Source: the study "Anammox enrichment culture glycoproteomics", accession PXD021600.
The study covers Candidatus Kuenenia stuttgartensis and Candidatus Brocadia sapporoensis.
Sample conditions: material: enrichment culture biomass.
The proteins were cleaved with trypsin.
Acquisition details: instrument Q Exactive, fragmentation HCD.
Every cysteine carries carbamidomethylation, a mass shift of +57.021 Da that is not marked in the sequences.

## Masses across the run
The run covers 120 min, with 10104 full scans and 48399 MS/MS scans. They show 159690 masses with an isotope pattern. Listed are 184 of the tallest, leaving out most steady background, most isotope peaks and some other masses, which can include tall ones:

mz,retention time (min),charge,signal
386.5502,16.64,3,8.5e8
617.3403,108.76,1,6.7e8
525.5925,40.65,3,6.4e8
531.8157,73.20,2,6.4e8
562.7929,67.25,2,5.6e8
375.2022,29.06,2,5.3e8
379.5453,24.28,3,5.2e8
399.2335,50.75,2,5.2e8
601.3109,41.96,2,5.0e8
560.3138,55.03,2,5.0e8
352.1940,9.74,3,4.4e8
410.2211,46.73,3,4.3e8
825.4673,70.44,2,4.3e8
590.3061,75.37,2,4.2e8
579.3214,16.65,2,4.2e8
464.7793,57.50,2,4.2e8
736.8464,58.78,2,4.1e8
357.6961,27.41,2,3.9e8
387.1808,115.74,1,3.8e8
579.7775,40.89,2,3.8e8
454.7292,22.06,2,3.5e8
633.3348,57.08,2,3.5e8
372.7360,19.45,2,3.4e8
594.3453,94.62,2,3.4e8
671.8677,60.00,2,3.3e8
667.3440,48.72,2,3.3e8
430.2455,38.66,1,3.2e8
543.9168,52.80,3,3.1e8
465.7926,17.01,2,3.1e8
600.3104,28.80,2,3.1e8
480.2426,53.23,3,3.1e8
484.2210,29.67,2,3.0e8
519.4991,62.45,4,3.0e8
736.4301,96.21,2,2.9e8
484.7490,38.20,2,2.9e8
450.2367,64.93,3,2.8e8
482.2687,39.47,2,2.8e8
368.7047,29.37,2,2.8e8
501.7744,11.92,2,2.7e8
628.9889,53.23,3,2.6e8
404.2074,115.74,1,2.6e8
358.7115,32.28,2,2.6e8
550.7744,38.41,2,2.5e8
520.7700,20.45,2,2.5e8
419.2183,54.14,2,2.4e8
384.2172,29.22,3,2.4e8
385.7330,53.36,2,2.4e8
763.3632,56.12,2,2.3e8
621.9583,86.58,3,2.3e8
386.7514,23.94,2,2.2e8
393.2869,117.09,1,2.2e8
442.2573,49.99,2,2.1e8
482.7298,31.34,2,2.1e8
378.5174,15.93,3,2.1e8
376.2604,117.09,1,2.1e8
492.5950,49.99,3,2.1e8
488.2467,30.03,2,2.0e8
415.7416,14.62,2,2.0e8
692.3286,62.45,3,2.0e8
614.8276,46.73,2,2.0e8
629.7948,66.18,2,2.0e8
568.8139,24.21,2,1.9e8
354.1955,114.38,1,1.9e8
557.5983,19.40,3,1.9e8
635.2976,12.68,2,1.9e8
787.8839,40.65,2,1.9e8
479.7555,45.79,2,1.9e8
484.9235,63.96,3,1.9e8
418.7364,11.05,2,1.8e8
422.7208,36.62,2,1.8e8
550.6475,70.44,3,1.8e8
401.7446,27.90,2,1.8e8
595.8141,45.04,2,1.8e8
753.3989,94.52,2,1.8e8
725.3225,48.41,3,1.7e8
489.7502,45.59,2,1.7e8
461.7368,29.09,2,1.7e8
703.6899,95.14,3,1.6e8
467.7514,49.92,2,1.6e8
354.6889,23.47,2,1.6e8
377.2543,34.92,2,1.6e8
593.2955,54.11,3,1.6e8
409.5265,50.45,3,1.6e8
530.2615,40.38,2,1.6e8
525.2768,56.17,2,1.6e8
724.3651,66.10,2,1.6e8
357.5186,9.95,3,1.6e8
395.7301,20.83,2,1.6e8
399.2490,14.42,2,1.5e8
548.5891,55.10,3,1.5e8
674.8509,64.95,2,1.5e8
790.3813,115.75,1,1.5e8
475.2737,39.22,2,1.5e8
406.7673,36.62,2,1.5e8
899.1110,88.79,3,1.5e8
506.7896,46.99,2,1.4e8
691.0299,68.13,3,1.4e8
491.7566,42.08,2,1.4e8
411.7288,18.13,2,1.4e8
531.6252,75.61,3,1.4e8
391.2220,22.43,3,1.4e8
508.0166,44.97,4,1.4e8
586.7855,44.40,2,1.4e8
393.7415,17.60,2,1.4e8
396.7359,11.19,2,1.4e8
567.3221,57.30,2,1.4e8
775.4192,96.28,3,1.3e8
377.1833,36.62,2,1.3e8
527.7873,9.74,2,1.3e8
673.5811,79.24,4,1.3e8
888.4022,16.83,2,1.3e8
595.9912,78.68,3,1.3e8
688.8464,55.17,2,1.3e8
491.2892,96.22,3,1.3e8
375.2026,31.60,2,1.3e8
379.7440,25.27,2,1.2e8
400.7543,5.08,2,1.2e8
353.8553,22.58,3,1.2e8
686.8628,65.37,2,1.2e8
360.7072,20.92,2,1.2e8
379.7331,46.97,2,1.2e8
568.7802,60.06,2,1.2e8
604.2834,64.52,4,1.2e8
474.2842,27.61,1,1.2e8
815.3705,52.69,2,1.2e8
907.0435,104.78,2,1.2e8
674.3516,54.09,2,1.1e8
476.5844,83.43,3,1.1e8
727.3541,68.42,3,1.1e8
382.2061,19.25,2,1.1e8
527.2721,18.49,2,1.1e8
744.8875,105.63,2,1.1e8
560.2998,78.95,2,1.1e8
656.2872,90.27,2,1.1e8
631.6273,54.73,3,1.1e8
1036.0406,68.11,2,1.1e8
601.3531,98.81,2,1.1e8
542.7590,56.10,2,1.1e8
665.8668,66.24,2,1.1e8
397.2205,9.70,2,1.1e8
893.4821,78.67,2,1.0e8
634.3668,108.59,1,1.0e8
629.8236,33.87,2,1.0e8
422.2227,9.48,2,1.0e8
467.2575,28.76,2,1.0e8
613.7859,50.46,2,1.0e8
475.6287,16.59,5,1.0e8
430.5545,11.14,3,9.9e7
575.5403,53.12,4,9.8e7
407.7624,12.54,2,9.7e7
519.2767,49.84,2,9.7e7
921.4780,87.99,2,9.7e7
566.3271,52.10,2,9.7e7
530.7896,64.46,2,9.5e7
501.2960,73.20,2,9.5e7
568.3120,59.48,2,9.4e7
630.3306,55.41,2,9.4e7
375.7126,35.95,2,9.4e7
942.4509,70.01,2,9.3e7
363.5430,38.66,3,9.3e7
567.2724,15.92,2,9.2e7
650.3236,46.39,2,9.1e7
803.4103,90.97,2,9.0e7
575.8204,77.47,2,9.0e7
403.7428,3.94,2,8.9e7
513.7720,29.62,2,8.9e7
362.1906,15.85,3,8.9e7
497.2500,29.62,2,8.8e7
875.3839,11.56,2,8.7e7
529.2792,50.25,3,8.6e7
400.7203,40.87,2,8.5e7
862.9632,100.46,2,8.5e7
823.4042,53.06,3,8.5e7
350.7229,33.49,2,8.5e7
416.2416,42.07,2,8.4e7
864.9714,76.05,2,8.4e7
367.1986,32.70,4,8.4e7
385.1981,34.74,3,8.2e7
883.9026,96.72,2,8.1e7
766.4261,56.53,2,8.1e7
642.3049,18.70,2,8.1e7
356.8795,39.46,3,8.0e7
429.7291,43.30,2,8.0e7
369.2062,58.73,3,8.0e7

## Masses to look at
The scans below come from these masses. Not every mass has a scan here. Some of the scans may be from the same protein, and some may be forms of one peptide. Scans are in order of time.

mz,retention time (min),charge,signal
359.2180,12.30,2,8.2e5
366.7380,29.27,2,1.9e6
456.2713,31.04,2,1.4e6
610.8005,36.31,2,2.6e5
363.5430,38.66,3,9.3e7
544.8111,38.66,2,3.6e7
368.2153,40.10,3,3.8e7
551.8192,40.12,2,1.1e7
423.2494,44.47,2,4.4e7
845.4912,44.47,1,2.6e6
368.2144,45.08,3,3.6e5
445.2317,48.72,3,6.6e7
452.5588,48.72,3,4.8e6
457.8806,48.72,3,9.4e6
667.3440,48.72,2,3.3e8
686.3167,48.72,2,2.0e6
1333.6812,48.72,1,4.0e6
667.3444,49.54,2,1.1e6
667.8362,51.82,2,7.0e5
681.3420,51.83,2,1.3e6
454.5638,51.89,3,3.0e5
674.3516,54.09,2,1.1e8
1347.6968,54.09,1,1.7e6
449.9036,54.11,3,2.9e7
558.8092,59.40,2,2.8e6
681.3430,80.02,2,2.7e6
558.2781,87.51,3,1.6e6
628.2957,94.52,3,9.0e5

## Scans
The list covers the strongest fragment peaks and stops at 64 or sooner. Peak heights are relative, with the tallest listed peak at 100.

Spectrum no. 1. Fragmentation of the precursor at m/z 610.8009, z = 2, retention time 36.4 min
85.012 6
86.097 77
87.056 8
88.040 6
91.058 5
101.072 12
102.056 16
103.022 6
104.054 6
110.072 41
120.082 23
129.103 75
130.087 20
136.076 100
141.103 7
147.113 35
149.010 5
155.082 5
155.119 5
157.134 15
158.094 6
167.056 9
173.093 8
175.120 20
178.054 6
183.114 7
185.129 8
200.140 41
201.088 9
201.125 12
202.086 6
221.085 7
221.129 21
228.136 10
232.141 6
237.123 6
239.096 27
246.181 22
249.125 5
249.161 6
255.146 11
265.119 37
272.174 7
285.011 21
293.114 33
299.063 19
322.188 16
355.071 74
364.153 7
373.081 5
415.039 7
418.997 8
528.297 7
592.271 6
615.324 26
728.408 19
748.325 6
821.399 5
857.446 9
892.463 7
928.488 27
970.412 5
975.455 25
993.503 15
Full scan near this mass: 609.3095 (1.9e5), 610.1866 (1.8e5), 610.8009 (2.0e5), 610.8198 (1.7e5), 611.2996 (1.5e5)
Assignments: 175.120 [y1], 272.174 [y2], 528.297 [y5], 615.324 [y6], 728.408 [y7], 857.446 [y8], 928.488 [y9], 293.114 [b2], 364.153 [b3], 158.094 [y1-NH3], 255.146 [y2-NH3], 265.119 [a2], 86.097 [imm(L/I)], 87.056 [imm(N)], 102.056 [imm(E)], 136.076 [imm(Y)]
Proposed sequence: YEAELSANAPR 99%

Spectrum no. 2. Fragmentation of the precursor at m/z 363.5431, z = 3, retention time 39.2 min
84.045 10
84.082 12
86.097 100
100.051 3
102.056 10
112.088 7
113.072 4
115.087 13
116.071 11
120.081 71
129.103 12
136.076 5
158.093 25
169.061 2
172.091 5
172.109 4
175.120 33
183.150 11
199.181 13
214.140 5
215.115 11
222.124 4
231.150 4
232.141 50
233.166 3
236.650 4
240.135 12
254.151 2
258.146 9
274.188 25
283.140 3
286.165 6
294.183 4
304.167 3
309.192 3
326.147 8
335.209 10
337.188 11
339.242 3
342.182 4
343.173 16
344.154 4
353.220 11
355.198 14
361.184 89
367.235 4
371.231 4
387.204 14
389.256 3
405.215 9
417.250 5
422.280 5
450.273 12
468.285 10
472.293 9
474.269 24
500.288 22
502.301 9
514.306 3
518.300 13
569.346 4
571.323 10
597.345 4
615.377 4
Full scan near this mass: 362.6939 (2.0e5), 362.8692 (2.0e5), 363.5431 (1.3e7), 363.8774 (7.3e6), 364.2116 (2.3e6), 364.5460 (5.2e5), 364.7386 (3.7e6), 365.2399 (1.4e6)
Assignments: 175.120 [y1], 232.141 [y2], 361.184 [y3], 474.269 [y4], 571.323 [y5], 286.165 [y5^2], 258.146 [b2], 371.231 [b3], 518.300 [b4], 158.093 [y1-NH3], 215.115 [y2-NH3], 343.173 [y3-H2O], 344.154 [y3-NH3], 172.091 [y3-H2O^2], 240.135 [b2-H2O], 353.220 [b3-H2O], 500.288 [b4-H2O], 597.345 [b5-H2O], 102.056 [a1], 389.256 [internal KIF], 84.045 [imm(E-H2O)], 84.082 [imm(K-NH3)], 86.097 [imm(L/I)], 112.088 [imm(R-NH3)], 120.081 [imm(F)]
Proposed sequence: EKIFPIEGR 99%

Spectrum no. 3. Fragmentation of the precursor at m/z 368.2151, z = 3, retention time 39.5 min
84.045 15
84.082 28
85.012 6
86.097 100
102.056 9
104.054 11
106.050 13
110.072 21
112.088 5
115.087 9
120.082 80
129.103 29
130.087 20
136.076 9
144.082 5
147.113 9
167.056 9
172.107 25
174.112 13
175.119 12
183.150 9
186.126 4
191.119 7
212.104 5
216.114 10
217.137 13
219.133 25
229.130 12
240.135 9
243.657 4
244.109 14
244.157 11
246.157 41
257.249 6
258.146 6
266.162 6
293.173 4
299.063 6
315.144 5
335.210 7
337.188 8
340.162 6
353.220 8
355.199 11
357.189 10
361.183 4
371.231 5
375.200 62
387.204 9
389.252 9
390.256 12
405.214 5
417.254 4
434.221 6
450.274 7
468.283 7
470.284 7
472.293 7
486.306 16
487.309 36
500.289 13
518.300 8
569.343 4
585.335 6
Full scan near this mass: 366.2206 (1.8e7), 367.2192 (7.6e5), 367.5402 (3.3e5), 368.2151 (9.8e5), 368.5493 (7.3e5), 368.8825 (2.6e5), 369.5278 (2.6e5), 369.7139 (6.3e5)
Relative to scan 2, the neutral mass is about 14.02 Da heavier. The peaks in common include scan 2's b2, b3 and b4. Shifted by that mass, divided by the ion's charge: scan 2's y2 to 246.157, y3 to 375.200, y5 to 585.335, y5^2 to 293.173.
Assignments: 246.157 [y2], 375.200 [y3], 585.335 [y5], 293.173 [y5^2], 258.146 [b2], 371.231 [b3], 518.300 [b4], 172.107 [y1-NH3], 229.130 [y2-NH3], 357.189 [y3-H2O], 240.135 [b2-H2O], 353.220 [b3-H2O], 500.289 [b4-H2O], 102.056 [a1], 84.045 [imm(E-H2O)], 84.082 [imm(K-NH3)], 86.097 [imm(L/I)], 120.082 [imm(F)]
Proposed sequence: EKIFPIEGR[Methyl] 70%

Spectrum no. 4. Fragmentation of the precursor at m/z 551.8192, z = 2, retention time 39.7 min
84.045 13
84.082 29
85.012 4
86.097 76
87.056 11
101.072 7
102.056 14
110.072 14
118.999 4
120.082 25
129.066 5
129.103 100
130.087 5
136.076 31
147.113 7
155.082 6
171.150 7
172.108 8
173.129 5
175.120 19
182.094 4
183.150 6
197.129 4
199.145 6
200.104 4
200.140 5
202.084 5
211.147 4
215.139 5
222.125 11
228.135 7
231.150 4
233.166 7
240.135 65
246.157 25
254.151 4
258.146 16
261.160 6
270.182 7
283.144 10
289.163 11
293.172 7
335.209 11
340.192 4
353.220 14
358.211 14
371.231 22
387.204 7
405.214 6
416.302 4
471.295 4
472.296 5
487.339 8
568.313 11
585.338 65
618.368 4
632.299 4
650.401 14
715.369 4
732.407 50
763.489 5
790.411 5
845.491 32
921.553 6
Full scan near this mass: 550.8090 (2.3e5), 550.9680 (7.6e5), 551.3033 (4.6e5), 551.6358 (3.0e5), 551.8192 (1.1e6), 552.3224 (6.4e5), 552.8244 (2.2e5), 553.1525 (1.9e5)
Assignments: 246.157 [y2], 585.338 [y5], 293.172 [y5^2], 732.407 [y6], 845.491 [y7], 258.146 [b2], 371.231 [b3], 172.108 [y1-NH3], 568.313 [y5-NH3], 240.135 [b2-H2O], 353.220 [b3-H2O], 102.056 [a1], 183.150 [internal PI-CO], 211.147 [internal PI], 233.166 [internal IF-CO], 261.160 [internal IF], 358.211 [internal IFP], 471.295 [internal IFPI], 84.045 [imm(E-H2O)], 84.082 [imm(K-NH3)], 86.097 [imm(L/I)], 120.082 [imm(F)]
Proposed sequence: EKIFPIEGR[Methyl] 40% or EKIFPIE[Methyl]GR 40%
Same sequence; the site is what is uncertain.

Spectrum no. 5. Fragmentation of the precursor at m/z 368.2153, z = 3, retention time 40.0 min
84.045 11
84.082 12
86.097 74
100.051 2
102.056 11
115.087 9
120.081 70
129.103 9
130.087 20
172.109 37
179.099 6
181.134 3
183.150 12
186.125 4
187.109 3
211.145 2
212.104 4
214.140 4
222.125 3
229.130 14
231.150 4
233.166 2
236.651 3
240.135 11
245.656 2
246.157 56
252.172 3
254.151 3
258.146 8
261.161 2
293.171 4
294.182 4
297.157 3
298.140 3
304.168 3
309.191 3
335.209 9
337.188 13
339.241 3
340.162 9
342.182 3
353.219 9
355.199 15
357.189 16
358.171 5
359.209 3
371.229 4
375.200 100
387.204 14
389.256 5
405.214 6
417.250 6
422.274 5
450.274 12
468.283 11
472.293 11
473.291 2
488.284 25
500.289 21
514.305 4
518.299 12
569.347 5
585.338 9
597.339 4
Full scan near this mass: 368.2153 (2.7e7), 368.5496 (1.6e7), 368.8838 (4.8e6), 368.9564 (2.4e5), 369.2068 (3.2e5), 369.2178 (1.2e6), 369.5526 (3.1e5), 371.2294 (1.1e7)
Against scan 2, the neutral mass is about 14.02 Da heavier. The peaks in common include scan 2's b2, b3 and b4. Shifted by that mass, divided by the ion's charge: scan 2's y2 to 246.157, y3 to 375.200, y4 to 488.284, y5 to 585.338, y5^2 to 293.171.
Assignments: 246.157 [y2], 375.200 [y3], 488.284 [y4], 585.338 [y5], 293.171 [y5^2], 258.146 [b2], 371.229 [b3], 518.299 [b4], 172.109 [y1-NH3], 229.130 [y2-NH3], 357.189 [y3-H2O], 358.171 [y3-NH3], 179.099 [y3-H2O^2], 240.135 [b2-H2O], 353.219 [b3-H2O], 500.289 [b4-H2O], 597.339 [b5-H2O], 102.056 [a1], 183.150 [internal PI-CO], 211.145 [internal PI], 233.166 [internal IF-CO], 261.161 [internal IF], 389.256 [internal KIF], 84.045 [imm(E-H2O)], 84.082 [imm(K-NH3)], 86.097 [imm(L/I)], 120.081 [imm(F)]
Proposed sequence: EKIFPIEGR[Methyl] 90%

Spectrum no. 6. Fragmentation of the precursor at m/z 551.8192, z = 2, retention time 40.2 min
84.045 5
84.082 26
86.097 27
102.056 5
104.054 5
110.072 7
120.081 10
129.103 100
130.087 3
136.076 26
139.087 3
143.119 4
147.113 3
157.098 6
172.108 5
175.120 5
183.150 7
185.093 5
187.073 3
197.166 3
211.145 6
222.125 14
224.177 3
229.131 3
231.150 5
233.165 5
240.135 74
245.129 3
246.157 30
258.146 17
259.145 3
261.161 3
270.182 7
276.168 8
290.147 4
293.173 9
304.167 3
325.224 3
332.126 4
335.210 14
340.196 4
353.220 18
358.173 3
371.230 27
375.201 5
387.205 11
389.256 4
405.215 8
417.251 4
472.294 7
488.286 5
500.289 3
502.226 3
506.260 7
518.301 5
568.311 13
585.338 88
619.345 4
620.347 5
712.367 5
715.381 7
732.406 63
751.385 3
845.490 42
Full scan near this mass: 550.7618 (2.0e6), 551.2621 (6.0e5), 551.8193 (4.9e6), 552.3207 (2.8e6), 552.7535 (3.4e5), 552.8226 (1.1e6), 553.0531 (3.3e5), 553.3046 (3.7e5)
The same neutral mass as scan 5, in a different charge state and at about the same time. Recurring here: scan 5's b2, b3, b4, y2, y3, y4, y5 and y5^2.
Assignments: 246.157 [y2], 375.201 [y3], 488.286 [y4], 585.338 [y5], 293.173 [y5^2], 732.406 [y6], 845.490 [y7], 258.146 [b2], 371.230 [b3], 518.301 [b4], 172.108 [y1-NH3], 229.131 [y2-NH3], 358.173 [y3-NH3], 568.311 [y5-NH3], 715.381 [y6-NH3], 240.135 [b2-H2O], 353.220 [b3-H2O], 500.289 [b4-H2O], 102.056 [a1], 183.150 [internal PI-CO], 187.073 [internal EG], 211.145 [internal PI], 233.165 [internal IF-CO], 245.129 [internal FP], 261.161 [internal IF], 389.256 [internal KIF], 84.045 [imm(E-H2O)], 84.082 [imm(K-NH3)], 86.097 [imm(L/I)], 120.081 [imm(F)]
Proposed sequence: EKIFPIEGR[Methyl] 70%

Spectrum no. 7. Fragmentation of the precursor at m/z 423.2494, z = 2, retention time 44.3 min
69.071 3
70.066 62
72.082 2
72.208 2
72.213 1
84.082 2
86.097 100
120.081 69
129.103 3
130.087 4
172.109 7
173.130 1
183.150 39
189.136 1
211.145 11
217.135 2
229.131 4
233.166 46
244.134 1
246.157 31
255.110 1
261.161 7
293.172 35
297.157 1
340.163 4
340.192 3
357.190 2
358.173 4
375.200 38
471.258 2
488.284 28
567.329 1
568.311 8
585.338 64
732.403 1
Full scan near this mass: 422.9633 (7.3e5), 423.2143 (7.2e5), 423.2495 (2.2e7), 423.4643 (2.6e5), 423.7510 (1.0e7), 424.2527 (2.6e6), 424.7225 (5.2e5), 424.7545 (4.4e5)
Against scan 5, this peptide measures about 257.14 Da lighter. The peaks in common include that scan's y2, y3, y4, y5 and y5^2. Shifted by that mass: that scan's b4 to 261.161 (b2 here).
Assignments: 189.136 [y1], 246.157 [y2], 375.200 [y3], 488.284 [y4], 585.338 [y5], 293.172 [y5^2], 732.403 [y6], 261.161 [b2], 172.109 [y1-NH3], 229.131 [y2-NH3], 357.190 [y3-H2O], 358.173 [y3-NH3], 471.258 [y4-NH3], 567.329 [y5-H2O], 568.311 [y5-NH3], 233.166 [a2], 183.150 [internal PI-CO], 211.145 [internal PI], 70.066 [imm(P)], 86.097 [imm(L/I)], 120.081 [imm(F)]
Proposed sequence: IFPIEGR[Methyl] 90%

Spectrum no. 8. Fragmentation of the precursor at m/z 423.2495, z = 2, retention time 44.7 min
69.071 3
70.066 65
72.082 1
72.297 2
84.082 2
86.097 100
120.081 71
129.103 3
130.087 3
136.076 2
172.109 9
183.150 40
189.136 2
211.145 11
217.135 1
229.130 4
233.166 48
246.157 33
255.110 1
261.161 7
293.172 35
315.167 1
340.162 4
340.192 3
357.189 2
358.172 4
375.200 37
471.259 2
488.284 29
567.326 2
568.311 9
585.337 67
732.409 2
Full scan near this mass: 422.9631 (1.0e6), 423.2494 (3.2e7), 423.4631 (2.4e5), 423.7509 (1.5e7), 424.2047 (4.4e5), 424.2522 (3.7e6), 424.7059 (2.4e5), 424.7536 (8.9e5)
The same precursor as scan 7 and at about the same time. Shared peaks include scan 7's b2, y1, y2, y3, y4, y5, y5^2 and y6.
Assignments: 189.136 [y1], 246.157 [y2], 375.200 [y3], 488.284 [y4], 585.337 [y5], 293.172 [y5^2], 732.409 [y6], 261.161 [b2], 172.109 [y1-NH3], 229.130 [y2-NH3], 357.189 [y3-H2O], 358.172 [y3-NH3], 471.259 [y4-NH3], 567.326 [y5-H2O], 568.311 [y5-NH3], 233.166 [a2], 183.150 [internal PI-CO], 211.145 [internal PI], 70.066 [imm(P)], 86.097 [imm(L/I)], 120.081 [imm(F)]
Proposed sequence: IFPIEGR[Methyl] 90%

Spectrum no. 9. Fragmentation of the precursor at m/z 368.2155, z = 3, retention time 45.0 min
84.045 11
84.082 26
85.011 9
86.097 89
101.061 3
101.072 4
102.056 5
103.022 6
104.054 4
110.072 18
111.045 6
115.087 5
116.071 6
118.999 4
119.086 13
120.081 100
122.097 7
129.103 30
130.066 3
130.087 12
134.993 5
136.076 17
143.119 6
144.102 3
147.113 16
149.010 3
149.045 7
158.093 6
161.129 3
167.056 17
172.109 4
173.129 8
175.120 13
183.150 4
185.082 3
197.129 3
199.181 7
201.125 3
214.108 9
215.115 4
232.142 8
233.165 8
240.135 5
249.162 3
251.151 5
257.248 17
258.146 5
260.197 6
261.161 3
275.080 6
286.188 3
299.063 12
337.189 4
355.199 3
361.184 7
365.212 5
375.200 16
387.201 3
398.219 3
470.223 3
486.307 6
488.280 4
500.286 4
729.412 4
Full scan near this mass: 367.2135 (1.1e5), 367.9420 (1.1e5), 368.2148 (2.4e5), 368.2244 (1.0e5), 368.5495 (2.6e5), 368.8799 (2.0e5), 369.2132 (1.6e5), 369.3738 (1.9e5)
Same precursor as scan 5, but 5 min later. A modification may sit on another residue here, which would move the fragments between the two sites. The peaks in common include scan 5's b2, y3 and y4.
Assignments: 175.120 [y1], 232.142 [y2], 375.200 [y3], 488.280 [y4], 258.146 [b2], 158.093 [y1-NH3], 215.115 [y2-NH3], 240.135 [b2-H2O], 500.286 [b4-H2O], 102.056 [a1], 233.165 [internal IF-CO], 261.161 [internal IF], 486.307 [internal KIFP], 84.045 [imm(E-H2O)], 84.082 [imm(K-NH3)], 86.097 [imm(L/I)], 120.081 [imm(F)]
Proposed sequence: EKIFPIE[Methyl]GR 70%

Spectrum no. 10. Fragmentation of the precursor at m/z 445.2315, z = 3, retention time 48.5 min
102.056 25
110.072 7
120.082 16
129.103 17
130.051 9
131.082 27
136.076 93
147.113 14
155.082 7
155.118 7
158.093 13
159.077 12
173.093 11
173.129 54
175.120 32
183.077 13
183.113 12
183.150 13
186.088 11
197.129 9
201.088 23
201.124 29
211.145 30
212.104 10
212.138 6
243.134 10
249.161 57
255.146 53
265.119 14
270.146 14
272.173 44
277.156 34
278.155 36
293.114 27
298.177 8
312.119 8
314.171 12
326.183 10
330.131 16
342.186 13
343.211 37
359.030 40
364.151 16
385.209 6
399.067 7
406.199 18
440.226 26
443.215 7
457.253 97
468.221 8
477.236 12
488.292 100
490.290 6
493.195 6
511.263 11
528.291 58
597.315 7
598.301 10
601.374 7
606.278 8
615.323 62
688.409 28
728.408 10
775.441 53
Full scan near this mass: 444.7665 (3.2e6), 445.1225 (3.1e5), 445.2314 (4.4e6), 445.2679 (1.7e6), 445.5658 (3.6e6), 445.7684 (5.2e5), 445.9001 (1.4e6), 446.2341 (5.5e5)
Relative to scan 1, this peptide measures about 113.09 Da heavier. Shared peaks include scan 1's y1, y2, y5, y6 and y7. Moved by the same mass: scan 1's b2 to 406.199 (b3 here), b3 to 477.236 (b4 here).
Assignments: 175.120 [y1], 272.173 [y2], 343.211 [y3], 457.253 [y4], 528.291 [y5], 615.323 [y6], 728.408 [y7], 277.156 [b2], 406.199 [b3], 477.236 [b4], 606.278 [b5], 158.093 [y1-NH3], 255.146 [y2-NH3], 326.183 [y3-NH3], 440.226 [y4-NH3], 511.263 [y5-NH3], 597.315 [y6-H2O], 598.301 [y6-NH3], 249.161 [a2], 131.082 [internal SA-CO], 159.077 [internal SA], 173.093 [internal EA-CO], 183.077 [internal EA-H2O], 186.088 [internal AN], 201.088 [internal EA], 243.134 [internal EL], 265.119 [internal YE-CO], 293.114 [internal YE], 312.119 [internal EAE-H2O], 314.171 [internal AEL], 330.131 [internal EAE], 364.151 [internal YEA], 443.215 [internal EAEL], 493.195 [internal YEAE], 102.056 [imm(E)], 136.076 [imm(Y)]
Proposed sequence: LYEAELSANAPR 99%
Probably mixed in: ISSLPLMK [z=2] - 147.113 [y1], 201.124 [b2], 278.155 [y2], 488.292 [y4], 601.374 [y5], 688.409 [y6], 775.441 [y7]

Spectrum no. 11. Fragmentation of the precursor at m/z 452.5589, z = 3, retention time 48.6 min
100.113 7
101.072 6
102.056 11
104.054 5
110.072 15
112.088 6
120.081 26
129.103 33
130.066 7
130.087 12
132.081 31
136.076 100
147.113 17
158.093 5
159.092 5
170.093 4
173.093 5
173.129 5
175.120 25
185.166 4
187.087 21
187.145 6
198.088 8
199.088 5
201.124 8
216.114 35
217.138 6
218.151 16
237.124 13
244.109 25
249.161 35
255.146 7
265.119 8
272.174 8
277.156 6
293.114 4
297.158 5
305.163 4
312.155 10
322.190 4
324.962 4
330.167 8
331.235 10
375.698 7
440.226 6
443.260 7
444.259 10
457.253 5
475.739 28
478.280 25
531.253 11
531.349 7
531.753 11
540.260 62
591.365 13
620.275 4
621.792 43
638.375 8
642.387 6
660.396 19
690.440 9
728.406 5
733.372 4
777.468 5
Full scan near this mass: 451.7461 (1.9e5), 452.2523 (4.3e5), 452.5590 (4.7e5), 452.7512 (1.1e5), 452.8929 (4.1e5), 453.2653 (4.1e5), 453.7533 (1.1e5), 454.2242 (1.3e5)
Relative to scan 10, the neutral mass is about 21.98 Da heavier. The peaks in common include scan 10's b2, y1, y2, y4 and y7.
Assignments: 175.120 [y1], 272.174 [y2], 457.253 [y4], 728.406 [y7], 475.739 [y9^2], 540.260 [y10^2], 621.792 [y11^2], 277.156 [b2], 158.093 [y1-NH3], 255.146 [y2-NH3], 531.253 [y10-H2O^2], 249.161 [a2], 173.129 [internal LS-CO], 201.124 [internal LS], 237.124 [internal E[Cation:Na]L-CO], 265.119 [internal E[Cation:Na]L], 293.114 [internal YE], 102.056 [imm(E)], 112.088 [imm(R-NH3)], 136.076 [imm(Y)], 531.753 [y10-H2O^2 M+1]
Proposed sequence: LYEAELSANAPR plus a sodium ion in place of a proton (+21.982 Da), site not determined 90%

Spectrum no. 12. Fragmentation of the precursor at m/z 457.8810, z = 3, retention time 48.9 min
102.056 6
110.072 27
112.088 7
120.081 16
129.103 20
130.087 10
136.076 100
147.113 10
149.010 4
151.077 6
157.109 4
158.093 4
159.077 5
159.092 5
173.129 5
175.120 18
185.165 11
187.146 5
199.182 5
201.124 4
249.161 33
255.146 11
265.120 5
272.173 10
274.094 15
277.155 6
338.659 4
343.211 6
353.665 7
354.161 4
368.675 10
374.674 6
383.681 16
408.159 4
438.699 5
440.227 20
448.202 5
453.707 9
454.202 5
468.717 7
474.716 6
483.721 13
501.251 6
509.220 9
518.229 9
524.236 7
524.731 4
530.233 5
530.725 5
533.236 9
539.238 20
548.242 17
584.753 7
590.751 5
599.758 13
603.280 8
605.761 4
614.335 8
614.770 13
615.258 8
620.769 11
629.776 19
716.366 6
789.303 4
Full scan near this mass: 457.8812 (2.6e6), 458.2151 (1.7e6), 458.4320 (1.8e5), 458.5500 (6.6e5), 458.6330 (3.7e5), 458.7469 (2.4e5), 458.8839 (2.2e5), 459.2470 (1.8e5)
Against scan 10, this peptide measures about 37.95 Da heavier. Recurring here: that scan's b2, y1, y2 and y3.
Assignments: 175.120 [y1], 272.173 [y2], 343.211 [y3], 448.202 [y8^2], 483.721 [y9^2], 548.242 [y10^2], 629.776 [y11^2], 277.155 [b2], 157.109 [y1-H2O], 158.093 [y1-NH3], 255.146 [y2-NH3], 440.227 [y4-NH3], 474.716 [y9-H2O^2], 539.238 [y10-H2O^2], 620.769 [y11-H2O^2], 249.161 [a2], 159.077 [internal SA], 173.129 [internal LS-CO], 201.124 [internal LS], 102.056 [imm(E)], 112.088 [imm(R-NH3)], 136.076 [imm(Y)]
Proposed sequence: LYEAELSANAPR, carrying a calcium ion in place of two protons (+37.947 Da) at an undetermined site 90%

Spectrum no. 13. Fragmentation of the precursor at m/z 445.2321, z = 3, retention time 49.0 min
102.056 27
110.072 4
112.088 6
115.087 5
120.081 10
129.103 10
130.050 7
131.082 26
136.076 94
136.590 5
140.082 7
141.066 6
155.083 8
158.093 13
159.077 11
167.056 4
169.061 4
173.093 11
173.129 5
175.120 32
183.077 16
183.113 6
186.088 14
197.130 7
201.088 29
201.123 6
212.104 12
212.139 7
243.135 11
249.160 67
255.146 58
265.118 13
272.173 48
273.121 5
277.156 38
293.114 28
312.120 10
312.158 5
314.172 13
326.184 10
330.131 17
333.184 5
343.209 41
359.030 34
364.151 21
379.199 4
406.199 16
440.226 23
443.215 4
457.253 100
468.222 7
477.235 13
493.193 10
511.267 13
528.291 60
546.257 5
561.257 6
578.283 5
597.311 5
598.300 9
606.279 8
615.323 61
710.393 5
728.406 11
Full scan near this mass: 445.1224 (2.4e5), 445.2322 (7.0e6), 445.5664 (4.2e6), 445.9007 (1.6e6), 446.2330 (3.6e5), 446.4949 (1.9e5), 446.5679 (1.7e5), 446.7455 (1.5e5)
The same precursor as scan 10 and at about the same time. The peaks in common include that scan's b5, y1, y2, y3, y4, y5, y6 and y7.
Assignments: 175.120 [y1], 272.173 [y2], 136.590 [y2^2], 343.209 [y3], 457.253 [y4], 528.291 [y5], 615.323 [y6], 728.406 [y7], 277.156 [b2], 406.199 [b3], 477.235 [b4], 606.279 [b5], 158.093 [y1-NH3], 255.146 [y2-NH3], 326.184 [y3-NH3], 440.226 [y4-NH3], 511.267 [y5-NH3], 597.311 [y6-H2O], 598.300 [y6-NH3], 710.393 [y7-H2O], 249.160 [a2], 578.283 [a5], 131.082 [internal SA-CO], 141.066 [internal SA-H2O], 159.077 [internal SA], 173.093 [internal EA-CO], 173.129 [internal LS-CO], 183.077 [internal EA-H2O], 183.113 [internal LS-H2O], 186.088 [internal AN], 201.088 [internal EA], 201.123 [internal LS], 243.135 [internal EL], 265.118 [internal YE-CO], 273.121 [internal SAN], 293.114 [internal YE], 312.120 [internal EAE-H2O], 314.172 [internal AEL], 330.131 [internal EAE], 364.151 [internal YEA], 443.215 [internal EAEL], 493.193 [internal YEAE], 102.056 [imm(E)], 112.088 [imm(R-NH3)], 136.076 [imm(Y)]
Proposed sequence: LYEAELSANAPR 99%

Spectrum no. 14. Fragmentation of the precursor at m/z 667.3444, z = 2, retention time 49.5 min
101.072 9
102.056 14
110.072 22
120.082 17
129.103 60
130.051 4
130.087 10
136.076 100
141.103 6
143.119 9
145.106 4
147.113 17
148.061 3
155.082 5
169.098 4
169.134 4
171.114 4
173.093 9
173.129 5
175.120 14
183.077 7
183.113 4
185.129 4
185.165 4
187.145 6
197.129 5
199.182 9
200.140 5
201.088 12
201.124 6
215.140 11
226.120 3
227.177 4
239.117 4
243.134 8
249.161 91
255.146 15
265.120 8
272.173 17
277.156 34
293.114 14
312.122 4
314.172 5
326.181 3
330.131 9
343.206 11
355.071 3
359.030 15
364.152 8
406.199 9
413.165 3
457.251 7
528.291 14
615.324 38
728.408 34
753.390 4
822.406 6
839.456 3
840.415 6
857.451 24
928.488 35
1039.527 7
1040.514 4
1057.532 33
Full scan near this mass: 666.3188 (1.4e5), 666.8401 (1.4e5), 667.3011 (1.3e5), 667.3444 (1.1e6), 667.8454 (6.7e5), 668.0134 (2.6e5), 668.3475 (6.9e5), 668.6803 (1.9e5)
The same neutral mass as scan 13, at another charge. Shared peaks include scan 13's b2, b3, y1, y2, y4, y5, y6 and y7.
Assignments: 175.120 [y1], 272.173 [y2], 457.251 [y4], 528.291 [y5], 615.324 [y6], 728.408 [y7], 857.451 [y8], 928.488 [y9], 1057.532 [y10], 277.156 [b2], 406.199 [b3], 255.146 [y2-NH3], 326.181 [y3-NH3], 1039.527 [y10-H2O], 1040.514 [y10-NH3], 249.161 [a2], 141.103 [internal AP-CO], 169.098 [internal AP], 173.093 [internal EA-CO], 173.129 [internal LS-CO], 183.077 [internal EA-H2O], 183.113 [internal LS-H2O], 201.088 [internal EA], 201.124 [internal LS], 215.140 [internal EL-CO], 243.134 [internal EL], 265.120 [internal YE-CO], 293.114 [internal YE], 312.122 [internal EAE-H2O], 314.172 [internal AEL], 330.131 [internal EAE], 364.152 [internal YEA], 102.056 [imm(E)], 136.076 [imm(Y)]
Proposed sequence: LYEAELSANAPR 99%

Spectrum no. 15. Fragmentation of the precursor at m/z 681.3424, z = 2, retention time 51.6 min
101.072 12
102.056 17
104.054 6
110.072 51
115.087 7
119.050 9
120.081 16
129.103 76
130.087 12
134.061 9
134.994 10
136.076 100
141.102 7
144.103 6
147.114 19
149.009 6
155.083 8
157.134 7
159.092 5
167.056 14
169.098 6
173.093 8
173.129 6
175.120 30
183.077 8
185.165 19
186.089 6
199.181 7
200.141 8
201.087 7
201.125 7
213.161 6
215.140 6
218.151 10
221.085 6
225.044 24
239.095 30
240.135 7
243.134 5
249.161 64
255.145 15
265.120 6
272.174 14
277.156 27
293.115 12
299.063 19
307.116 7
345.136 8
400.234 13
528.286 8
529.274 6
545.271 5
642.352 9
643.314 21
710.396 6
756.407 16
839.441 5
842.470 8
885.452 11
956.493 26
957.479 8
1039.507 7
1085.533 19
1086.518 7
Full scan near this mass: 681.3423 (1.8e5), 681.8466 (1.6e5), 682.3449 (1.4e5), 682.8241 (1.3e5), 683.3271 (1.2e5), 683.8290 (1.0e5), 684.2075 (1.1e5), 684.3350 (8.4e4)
Compared with scan 13, the neutral mass is about 28.00 Da heavier. The peaks in common include scan 13's b2, y1, y2 and y5. Moved by the same mass: that scan's y6 to 643.314, y7 to 756.407.
Assignments: 175.120 [y1], 272.174 [y2], 528.286 [y5], 643.314 [y6], 756.407 [y7], 885.452 [y8], 956.493 [y9], 1085.533 [y10], 277.156 [b2], 255.145 [y2-NH3], 249.161 [a2], 102.056 [imm(E)], 136.076 [imm(Y)]
Proposed sequence: LYEAELS[Formyl]ANAPR 90%

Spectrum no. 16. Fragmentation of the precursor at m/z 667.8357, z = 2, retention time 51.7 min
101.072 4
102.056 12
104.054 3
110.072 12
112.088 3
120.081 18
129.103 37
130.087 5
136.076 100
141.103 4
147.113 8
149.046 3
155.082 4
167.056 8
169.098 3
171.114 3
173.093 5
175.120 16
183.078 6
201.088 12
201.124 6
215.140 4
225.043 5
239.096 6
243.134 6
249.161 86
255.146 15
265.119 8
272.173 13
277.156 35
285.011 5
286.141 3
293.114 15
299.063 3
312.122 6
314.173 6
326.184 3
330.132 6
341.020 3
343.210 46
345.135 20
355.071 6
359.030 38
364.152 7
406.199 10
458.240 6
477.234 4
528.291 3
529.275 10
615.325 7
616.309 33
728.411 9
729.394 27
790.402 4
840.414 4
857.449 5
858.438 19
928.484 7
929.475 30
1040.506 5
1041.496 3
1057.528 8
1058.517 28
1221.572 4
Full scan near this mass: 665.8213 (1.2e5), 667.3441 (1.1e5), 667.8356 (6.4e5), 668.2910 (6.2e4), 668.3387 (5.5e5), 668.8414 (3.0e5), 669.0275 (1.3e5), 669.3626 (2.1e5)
Against scan 13, this peptide measures about 0.98 Da heavier. Recurring here: that scan's b2, b3, b4, y1, y2 and y3. Shifted by that mass: that scan's y4 to 458.240, y5 to 529.275, y6 to 616.309, y7 to 729.394.
Assignments: 175.120 [y1], 272.173 [y2], 343.210 [y3], 458.240 [y4], 529.275 [y5], 616.309 [y6], 729.394 [y7], 858.438 [y8], 929.475 [y9], 1058.517 [y10], 1221.572 [y11], 277.156 [b2], 406.199 [b3], 477.234 [b4], 255.146 [y2-NH3], 326.184 [y3-NH3], 1040.506 [y10-H2O], 1041.496 [y10-NH3], 249.161 [a2], 141.103 [internal AP-CO], 169.098 [internal AP], 173.093 [internal EA-CO], 183.078 [internal EA-H2O], 201.088 [internal EA], 201.124 [internal LS], 215.140 [internal EL-CO], 243.134 [internal EL], 265.119 [internal YE-CO], 293.114 [internal YE], 312.122 [internal EAE-H2O], 314.173 [internal AEL], 330.132 [internal EAE], 364.152 [internal YEA], 102.056 [imm(E)], 112.088 [imm(R-NH3)], 136.076 [imm(Y)]
Proposed sequence: LYEAELSAN[Deamidated]APR 99%

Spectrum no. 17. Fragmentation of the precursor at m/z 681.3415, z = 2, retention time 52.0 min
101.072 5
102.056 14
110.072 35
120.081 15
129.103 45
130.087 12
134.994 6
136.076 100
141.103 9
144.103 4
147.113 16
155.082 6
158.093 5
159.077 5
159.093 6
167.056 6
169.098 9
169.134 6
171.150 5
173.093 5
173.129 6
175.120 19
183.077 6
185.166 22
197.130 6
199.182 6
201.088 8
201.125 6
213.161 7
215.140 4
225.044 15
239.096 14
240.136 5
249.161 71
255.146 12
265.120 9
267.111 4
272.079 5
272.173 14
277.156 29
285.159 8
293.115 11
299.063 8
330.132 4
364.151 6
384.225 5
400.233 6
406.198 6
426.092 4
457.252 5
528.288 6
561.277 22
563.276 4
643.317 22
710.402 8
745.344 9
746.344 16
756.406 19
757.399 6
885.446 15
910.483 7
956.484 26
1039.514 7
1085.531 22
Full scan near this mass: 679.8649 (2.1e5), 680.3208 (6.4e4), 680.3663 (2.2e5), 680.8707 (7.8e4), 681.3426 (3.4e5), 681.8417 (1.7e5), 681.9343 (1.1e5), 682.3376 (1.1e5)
Same precursor as scan 15 and at about the same time. Recurring here: that scan's y1, y2, y5, y6, y7, y8, y9 and y10.
Assignments: 175.120 [y1], 272.173 [y2], 457.252 [y4], 528.288 [y5], 643.317 [y6], 756.406 [y7], 885.446 [y8], 956.484 [y9], 1085.531 [y10], 277.156 [b2], 406.198 [b3], 158.093 [y1-NH3], 255.146 [y2-NH3], 249.161 [a2], 141.103 [internal AP-CO], 169.098 [internal AP], 173.093 [internal EA-CO], 183.077 [internal EA-H2O], 201.088 [internal EA], 265.120 [internal YE-CO], 293.115 [internal YE], 330.132 [internal EAE], 364.151 [internal YEA], 102.056 [imm(E)], 136.076 [imm(Y)]
Proposed sequence: LYEAELS[Formyl]ANAPR 90%

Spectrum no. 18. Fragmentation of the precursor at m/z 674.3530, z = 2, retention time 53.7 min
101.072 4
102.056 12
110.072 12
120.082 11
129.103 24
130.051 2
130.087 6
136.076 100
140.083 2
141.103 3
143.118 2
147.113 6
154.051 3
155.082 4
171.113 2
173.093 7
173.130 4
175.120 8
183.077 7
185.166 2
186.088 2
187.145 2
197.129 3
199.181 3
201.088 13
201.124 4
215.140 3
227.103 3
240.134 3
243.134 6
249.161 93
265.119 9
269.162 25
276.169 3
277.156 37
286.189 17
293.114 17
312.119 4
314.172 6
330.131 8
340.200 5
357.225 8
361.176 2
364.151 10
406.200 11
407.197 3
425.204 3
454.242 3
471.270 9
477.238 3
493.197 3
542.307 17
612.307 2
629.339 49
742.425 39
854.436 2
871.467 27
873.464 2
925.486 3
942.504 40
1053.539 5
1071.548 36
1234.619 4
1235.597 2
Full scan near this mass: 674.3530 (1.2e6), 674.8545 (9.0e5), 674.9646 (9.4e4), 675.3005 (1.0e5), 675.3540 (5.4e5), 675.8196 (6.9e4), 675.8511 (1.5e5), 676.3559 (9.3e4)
Compared with scan 13, the neutral mass is about 14.02 Da heavier. Recurring here: that scan's b2, b3 and b4. Moved by the same mass: scan 13's y2 to 286.189, y3 to 357.225, y4 to 471.270, y5 to 542.307, y6 to 629.339.
Assignments: 286.189 [y2], 357.225 [y3], 471.270 [y4], 542.307 [y5], 629.339 [y6], 742.425 [y7], 871.467 [y8], 942.504 [y9], 1071.548 [y10], 1234.619 [y11], 277.156 [b2], 406.200 [b3], 477.238 [b4], 269.162 [y2-NH3], 340.200 [y3-NH3], 454.242 [y4-NH3], 612.307 [y6-NH3], 854.436 [y8-NH3], 925.486 [y9-NH3], 1053.539 [y10-H2O], 249.161 [a2], 173.093 [internal EA-CO], 173.130 [internal LS-CO], 183.077 [internal EA-H2O], 186.088 [internal AN], 201.088 [internal EA], 201.124 [internal LS], 215.140 [internal EL-CO], 243.134 [internal EL], 265.119 [internal YE-CO], 293.114 [internal YE], 312.119 [internal EAE-H2O], 314.172 [internal AEL], 330.131 [internal EAE], 364.151 [internal YEA], 493.197 [internal YEAE], 102.056 [imm(E)], 136.076 [imm(Y)]
Proposed sequence: LYEAELSANAPR[Methyl] 60%

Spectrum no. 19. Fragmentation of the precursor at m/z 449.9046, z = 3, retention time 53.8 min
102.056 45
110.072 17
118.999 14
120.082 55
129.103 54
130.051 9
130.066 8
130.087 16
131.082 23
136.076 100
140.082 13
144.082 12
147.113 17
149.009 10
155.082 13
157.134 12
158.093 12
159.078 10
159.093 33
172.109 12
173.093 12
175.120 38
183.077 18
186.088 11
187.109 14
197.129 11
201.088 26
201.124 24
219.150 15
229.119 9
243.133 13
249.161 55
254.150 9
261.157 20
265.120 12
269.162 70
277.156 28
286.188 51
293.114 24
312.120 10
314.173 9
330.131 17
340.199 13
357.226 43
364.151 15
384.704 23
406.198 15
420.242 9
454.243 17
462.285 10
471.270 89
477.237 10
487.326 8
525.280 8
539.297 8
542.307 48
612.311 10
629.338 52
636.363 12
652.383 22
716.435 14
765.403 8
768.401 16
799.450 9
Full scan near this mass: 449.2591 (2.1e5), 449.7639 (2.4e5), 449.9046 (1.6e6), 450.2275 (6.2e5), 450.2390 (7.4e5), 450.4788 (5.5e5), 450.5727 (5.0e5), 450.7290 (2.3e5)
Relative to scan 13, the neutral mass is about 14.02 Da heavier. The peaks in common include scan 13's b2, b3 and b4. Shifted by that mass: that scan's y2 to 286.188, y3 to 357.226, y4 to 471.270, y5 to 542.307, y6 to 629.338.
Assignments: 286.188 [y2], 357.226 [y3], 471.270 [y4], 542.307 [y5], 629.338 [y6], 277.156 [b2], 406.198 [b3], 477.237 [b4], 172.109 [y1-NH3], 269.162 [y2-NH3], 340.199 [y3-NH3], 454.243 [y4-NH3], 525.280 [y5-NH3], 612.311 [y6-NH3], 249.161 [a2], 131.082 [internal SA-CO], 158.093 [internal AN-CO], 159.078 [internal SA], 173.093 [internal EA-CO], 183.077 [internal EA-H2O], 186.088 [internal AN], 201.088 [internal EA], 201.124 [internal LS], 243.133 [internal EL], 265.120 [internal YE-CO], 293.114 [internal YE], 312.120 [internal EAE-H2O], 314.173 [internal AEL], 330.131 [internal EAE], 364.151 [internal YEA], 102.056 [imm(E)], 136.076 [imm(Y)]
Proposed sequence: LYEAELSANAPR[Methyl] 50%

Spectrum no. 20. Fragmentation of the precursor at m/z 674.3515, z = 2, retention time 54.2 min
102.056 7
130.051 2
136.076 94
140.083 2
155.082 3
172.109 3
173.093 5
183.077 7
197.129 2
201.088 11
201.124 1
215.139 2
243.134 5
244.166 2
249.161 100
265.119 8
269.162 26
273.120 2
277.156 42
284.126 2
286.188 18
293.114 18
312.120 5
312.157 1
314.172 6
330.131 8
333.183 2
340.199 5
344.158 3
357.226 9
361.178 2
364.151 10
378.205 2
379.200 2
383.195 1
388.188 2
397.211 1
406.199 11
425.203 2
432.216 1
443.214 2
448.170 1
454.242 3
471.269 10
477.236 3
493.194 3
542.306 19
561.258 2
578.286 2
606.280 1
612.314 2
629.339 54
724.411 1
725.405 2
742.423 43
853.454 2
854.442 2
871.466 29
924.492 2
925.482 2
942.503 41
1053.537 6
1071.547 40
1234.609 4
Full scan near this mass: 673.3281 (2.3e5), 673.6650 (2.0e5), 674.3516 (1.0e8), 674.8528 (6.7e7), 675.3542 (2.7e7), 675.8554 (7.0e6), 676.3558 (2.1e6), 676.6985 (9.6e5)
Against scan 13, this peptide measures about 14.01 Da heavier. The peaks in common include scan 13's b2, b3, b4 and b5. Moved by the same mass: scan 13's y2 to 286.188, y3 to 357.226, y4 to 471.269, y5 to 542.306, y6 to 629.339.
Assignments: 286.188 [y2], 357.226 [y3], 471.269 [y4], 542.306 [y5], 629.339 [y6], 742.423 [y7], 871.466 [y8], 942.503 [y9], 1071.547 [y10], 1234.609 [y11], 277.156 [b2], 406.199 [b3], 477.236 [b4], 606.280 [b5], 172.109 [y1-NH3], 269.162 [y2-NH3], 340.199 [y3-NH3], 454.242 [y4-NH3], 612.314 [y6-NH3], 724.411 [y7-H2O], 853.454 [y8-H2O], 854.442 [y8-NH3], 924.492 [y9-H2O], 925.482 [y9-NH3], 1053.537 [y10-H2O], 388.188 [b3-H2O], 249.161 [a2], 378.205 [a3], 578.286 [a5], 173.093 [internal EA-CO], 183.077 [internal EA-H2O], 201.088 [internal EA], 201.124 [internal LS], 215.139 [internal EL-CO], 243.134 [internal EL], 265.119 [internal YE-CO], 273.120 [internal SAN], 293.114 [internal YE], 312.120 [internal EAE-H2O], 314.172 [internal AEL], 330.131 [internal EAE], 344.158 [internal SANA], 364.151 [internal YEA], 443.214 [internal EAEL], 493.194 [internal YEAE], 102.056 [imm(E)], 136.076 [imm(Y)]
Proposed sequence: LYEAELSANAPR[Methyl] 90%

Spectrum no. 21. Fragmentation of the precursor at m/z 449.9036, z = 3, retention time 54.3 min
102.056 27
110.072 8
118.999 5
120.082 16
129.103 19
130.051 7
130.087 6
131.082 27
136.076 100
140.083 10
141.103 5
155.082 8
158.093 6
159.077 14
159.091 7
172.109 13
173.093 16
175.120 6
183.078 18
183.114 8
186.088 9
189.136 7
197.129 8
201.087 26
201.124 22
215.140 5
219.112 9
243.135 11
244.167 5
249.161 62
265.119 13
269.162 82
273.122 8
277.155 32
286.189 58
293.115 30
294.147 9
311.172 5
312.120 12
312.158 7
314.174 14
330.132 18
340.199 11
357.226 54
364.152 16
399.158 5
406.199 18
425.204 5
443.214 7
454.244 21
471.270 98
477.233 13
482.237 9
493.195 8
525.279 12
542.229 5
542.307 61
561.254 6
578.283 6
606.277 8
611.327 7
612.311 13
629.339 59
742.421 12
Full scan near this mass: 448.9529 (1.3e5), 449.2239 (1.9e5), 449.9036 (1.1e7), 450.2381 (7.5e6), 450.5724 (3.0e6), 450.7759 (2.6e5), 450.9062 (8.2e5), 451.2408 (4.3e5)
The same neutral mass as scan 20, at another charge and at about the same time. Recurring here: scan 20's b4, b5, y2, y3, y4, y5, y6 and y7.
Assignments: 189.136 [y1], 286.189 [y2], 357.226 [y3], 471.270 [y4], 542.307 [y5], 629.339 [y6], 742.421 [y7], 277.155 [b2], 406.199 [b3], 477.233 [b4], 606.277 [b5], 172.109 [y1-NH3], 269.162 [y2-NH3], 340.199 [y3-NH3], 454.244 [y4-NH3], 525.279 [y5-NH3], 611.327 [y6-H2O], 612.311 [y6-NH3], 249.161 [a2], 578.283 [a5], 131.082 [internal SA-CO], 158.093 [internal AN-CO], 159.077 [internal SA], 173.093 [internal EA-CO], 183.078 [internal EA-H2O], 183.114 [internal LS-H2O], 186.088 [internal AN], 201.087 [internal EA], 201.124 [internal LS], 215.140 [internal EL-CO], 243.135 [internal EL], 265.119 [internal YE-CO], 273.122 [internal SAN], 293.115 [internal YE], 312.120 [internal EAE-H2O], 314.174 [internal AEL], 330.132 [internal EAE], 364.152 [internal YEA], 443.214 [internal EAEL], 493.195 [internal YEAE], 102.056 [imm(E)], 136.076 [imm(Y)]
Proposed sequence: LYEAELSANAPR[Methyl] 85%

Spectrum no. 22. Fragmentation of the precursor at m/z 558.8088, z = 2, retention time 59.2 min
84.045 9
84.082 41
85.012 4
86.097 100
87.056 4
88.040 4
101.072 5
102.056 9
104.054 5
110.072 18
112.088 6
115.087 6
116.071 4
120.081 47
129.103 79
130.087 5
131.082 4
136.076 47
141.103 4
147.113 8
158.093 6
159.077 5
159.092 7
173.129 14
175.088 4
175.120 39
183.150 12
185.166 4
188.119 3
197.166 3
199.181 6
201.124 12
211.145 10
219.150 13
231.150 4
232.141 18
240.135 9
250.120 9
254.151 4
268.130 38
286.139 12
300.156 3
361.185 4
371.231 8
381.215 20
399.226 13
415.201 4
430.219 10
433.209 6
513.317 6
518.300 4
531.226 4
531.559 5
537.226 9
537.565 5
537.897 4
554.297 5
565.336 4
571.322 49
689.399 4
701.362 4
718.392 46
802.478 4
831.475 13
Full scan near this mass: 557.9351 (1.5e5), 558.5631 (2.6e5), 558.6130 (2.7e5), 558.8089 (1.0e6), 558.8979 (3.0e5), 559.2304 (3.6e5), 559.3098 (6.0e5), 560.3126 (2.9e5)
Compared with scan 2, this peptide measures about 28.00 Da heavier. The peaks in common include scan 2's y1, y2, y3 and y5. Moved by the same mass: that scan's b2 to 286.139, b3 to 399.226.
Assignments: 175.120 [y1], 232.141 [y2], 361.185 [y3], 571.322 [y5], 718.392 [y6], 831.475 [y7], 286.139 [b2], 399.226 [b3], 158.093 [y1-NH3], 554.297 [y5-NH3], 701.362 [y6-NH3], 268.130 [b2-H2O], 381.215 [b3-H2O], 102.056 [a1], 371.231 [a3], 183.150 [internal PI-CO], 211.145 [internal PI], 300.156 [internal IEG], 84.045 [imm(E-H2O)], 86.097 [imm(L/I)], 112.088 [imm(R-NH3)], 120.081 [imm(F)]
Proposed sequence: EK[Formyl]IFPIEGR 55% or [Formyl]-EKIFPIEGR 35%
Same sequence; the site is what is uncertain.

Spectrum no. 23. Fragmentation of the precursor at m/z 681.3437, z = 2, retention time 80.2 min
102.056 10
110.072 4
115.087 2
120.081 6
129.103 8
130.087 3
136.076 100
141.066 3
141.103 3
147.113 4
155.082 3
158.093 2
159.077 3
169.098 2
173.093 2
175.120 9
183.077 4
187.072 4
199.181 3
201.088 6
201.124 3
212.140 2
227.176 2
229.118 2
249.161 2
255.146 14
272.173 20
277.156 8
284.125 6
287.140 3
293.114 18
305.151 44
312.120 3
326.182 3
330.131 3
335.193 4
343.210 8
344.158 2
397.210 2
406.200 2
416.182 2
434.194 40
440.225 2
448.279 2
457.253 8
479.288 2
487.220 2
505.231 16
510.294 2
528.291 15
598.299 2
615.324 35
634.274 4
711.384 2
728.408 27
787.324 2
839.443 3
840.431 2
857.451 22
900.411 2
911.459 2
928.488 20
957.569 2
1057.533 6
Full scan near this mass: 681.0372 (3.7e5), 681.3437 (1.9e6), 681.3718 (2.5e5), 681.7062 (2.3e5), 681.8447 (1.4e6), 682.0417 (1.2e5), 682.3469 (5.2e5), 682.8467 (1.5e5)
The same precursor as scan 15, but 29 min later. A modification may sit on another residue here, which would move the fragments between the two sites. Recurring here: that scan's y1, y2 and y5.
Assignments: 175.120 [y1], 272.173 [y2], 343.210 [y3], 457.253 [y4], 528.291 [y5], 615.324 [y6], 728.408 [y7], 857.451 [y8], 928.488 [y9], 1057.533 [y10], 305.151 [b2], 434.194 [b3], 505.231 [b4], 634.274 [b5], 158.093 [y1-NH3], 255.146 [y2-NH3], 326.182 [y3-NH3], 440.225 [y4-NH3], 598.299 [y6-NH3], 711.384 [y7-NH3], 839.443 [y8-H2O], 840.431 [y8-NH3], 911.459 [y9-NH3], 287.140 [b2-H2O], 416.182 [b3-H2O], 487.220 [b4-H2O], 277.156 [a2], 406.200 [a3], 141.066 [internal SA-H2O], 141.103 [internal AP-CO], 159.077 [internal SA], 169.098 [internal AP], 173.093 [internal EA-CO], 183.077 [internal EA-H2O], 201.088 [internal EA], 201.124 [internal LS], 293.114 [internal YE], 312.120 [internal EAE-H2O], 330.131 [internal EAE], 344.158 [internal SANA], 102.056 [imm(E)], 136.076 [imm(Y)]
Proposed sequence: [Formyl]-LYEAELSANAPR 90%

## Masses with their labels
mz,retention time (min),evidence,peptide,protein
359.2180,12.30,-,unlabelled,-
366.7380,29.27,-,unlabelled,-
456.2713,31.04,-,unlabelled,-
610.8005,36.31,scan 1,YEAELSANAPR,kuste2861
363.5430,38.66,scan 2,EKIFPIEGR,kuste2861
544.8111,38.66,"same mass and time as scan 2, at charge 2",EKIFPIEGR,kuste2861
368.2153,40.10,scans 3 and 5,EKIFPIEGR[Methyl],kuste2861
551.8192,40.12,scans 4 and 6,EKIFPIEGR[Methyl] (uncertain),"kuste2861, if the peptide is right"
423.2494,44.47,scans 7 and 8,IFPIEGR[Methyl],kuste2861
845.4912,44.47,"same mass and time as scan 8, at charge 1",IFPIEGR[Methyl],kuste2861
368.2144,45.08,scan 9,EKIFPIE[Methyl]GR (uncertain),"kuste2861, if the peptide is right"
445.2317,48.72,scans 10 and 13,LYEAELSANAPR,kuste2861
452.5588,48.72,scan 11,"LYEAELSANAPR plus a sodium ion in place of a proton (+21.982 Da), site not determined",kuste2861
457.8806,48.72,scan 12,"LYEAELSANAPR plus a calcium ion in place of two protons (+37.947 Da), site not determined",kuste2861
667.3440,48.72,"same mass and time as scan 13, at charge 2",LYEAELSANAPR,kuste2861
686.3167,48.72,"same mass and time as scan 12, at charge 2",LYEAELSANAPR with a calcium ion in place of two protons (+37.947 Da); the site is not settled,kuste2861
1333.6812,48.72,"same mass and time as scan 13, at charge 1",LYEAELSANAPR,kuste2861
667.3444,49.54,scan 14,LYEAELSANAPR,kuste2861
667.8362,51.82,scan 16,LYEAELSAN[Deamidated]APR,kuste2861
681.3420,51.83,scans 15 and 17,LYEAELS[Formyl]ANAPR,kuste2861
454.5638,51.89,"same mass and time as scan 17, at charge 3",LYEAELS[Formyl]ANAPR,kuste2861
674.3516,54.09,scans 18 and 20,LYEAELSANAPR[Methyl],kuste2861
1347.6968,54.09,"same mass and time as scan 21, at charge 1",LYEAELSANAPR[Methyl],kuste2861
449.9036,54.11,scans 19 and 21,LYEAELSANAPR[Methyl],kuste2861
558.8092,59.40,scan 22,EK[Formyl]IFPIEGR (site uncertain),kuste2861
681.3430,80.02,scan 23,[Formyl]-LYEAELSANAPR,kuste2861
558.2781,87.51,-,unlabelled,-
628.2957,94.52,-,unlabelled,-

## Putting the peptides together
- Scans 1, 2, 5, 7, 8, 10, 11, 12, 13, 14, 15, 16, 17, 20, 21, 22 and 23: 4 peptides of Hydrazine synthase subunit alpha (kuste2861, Q1Q0T2, Kuenenia stuttgartiensis). These scans cover residues 749-769 of its 809 residues. Scans 3, 4, 6, 9, 18 and 19 may belong here too.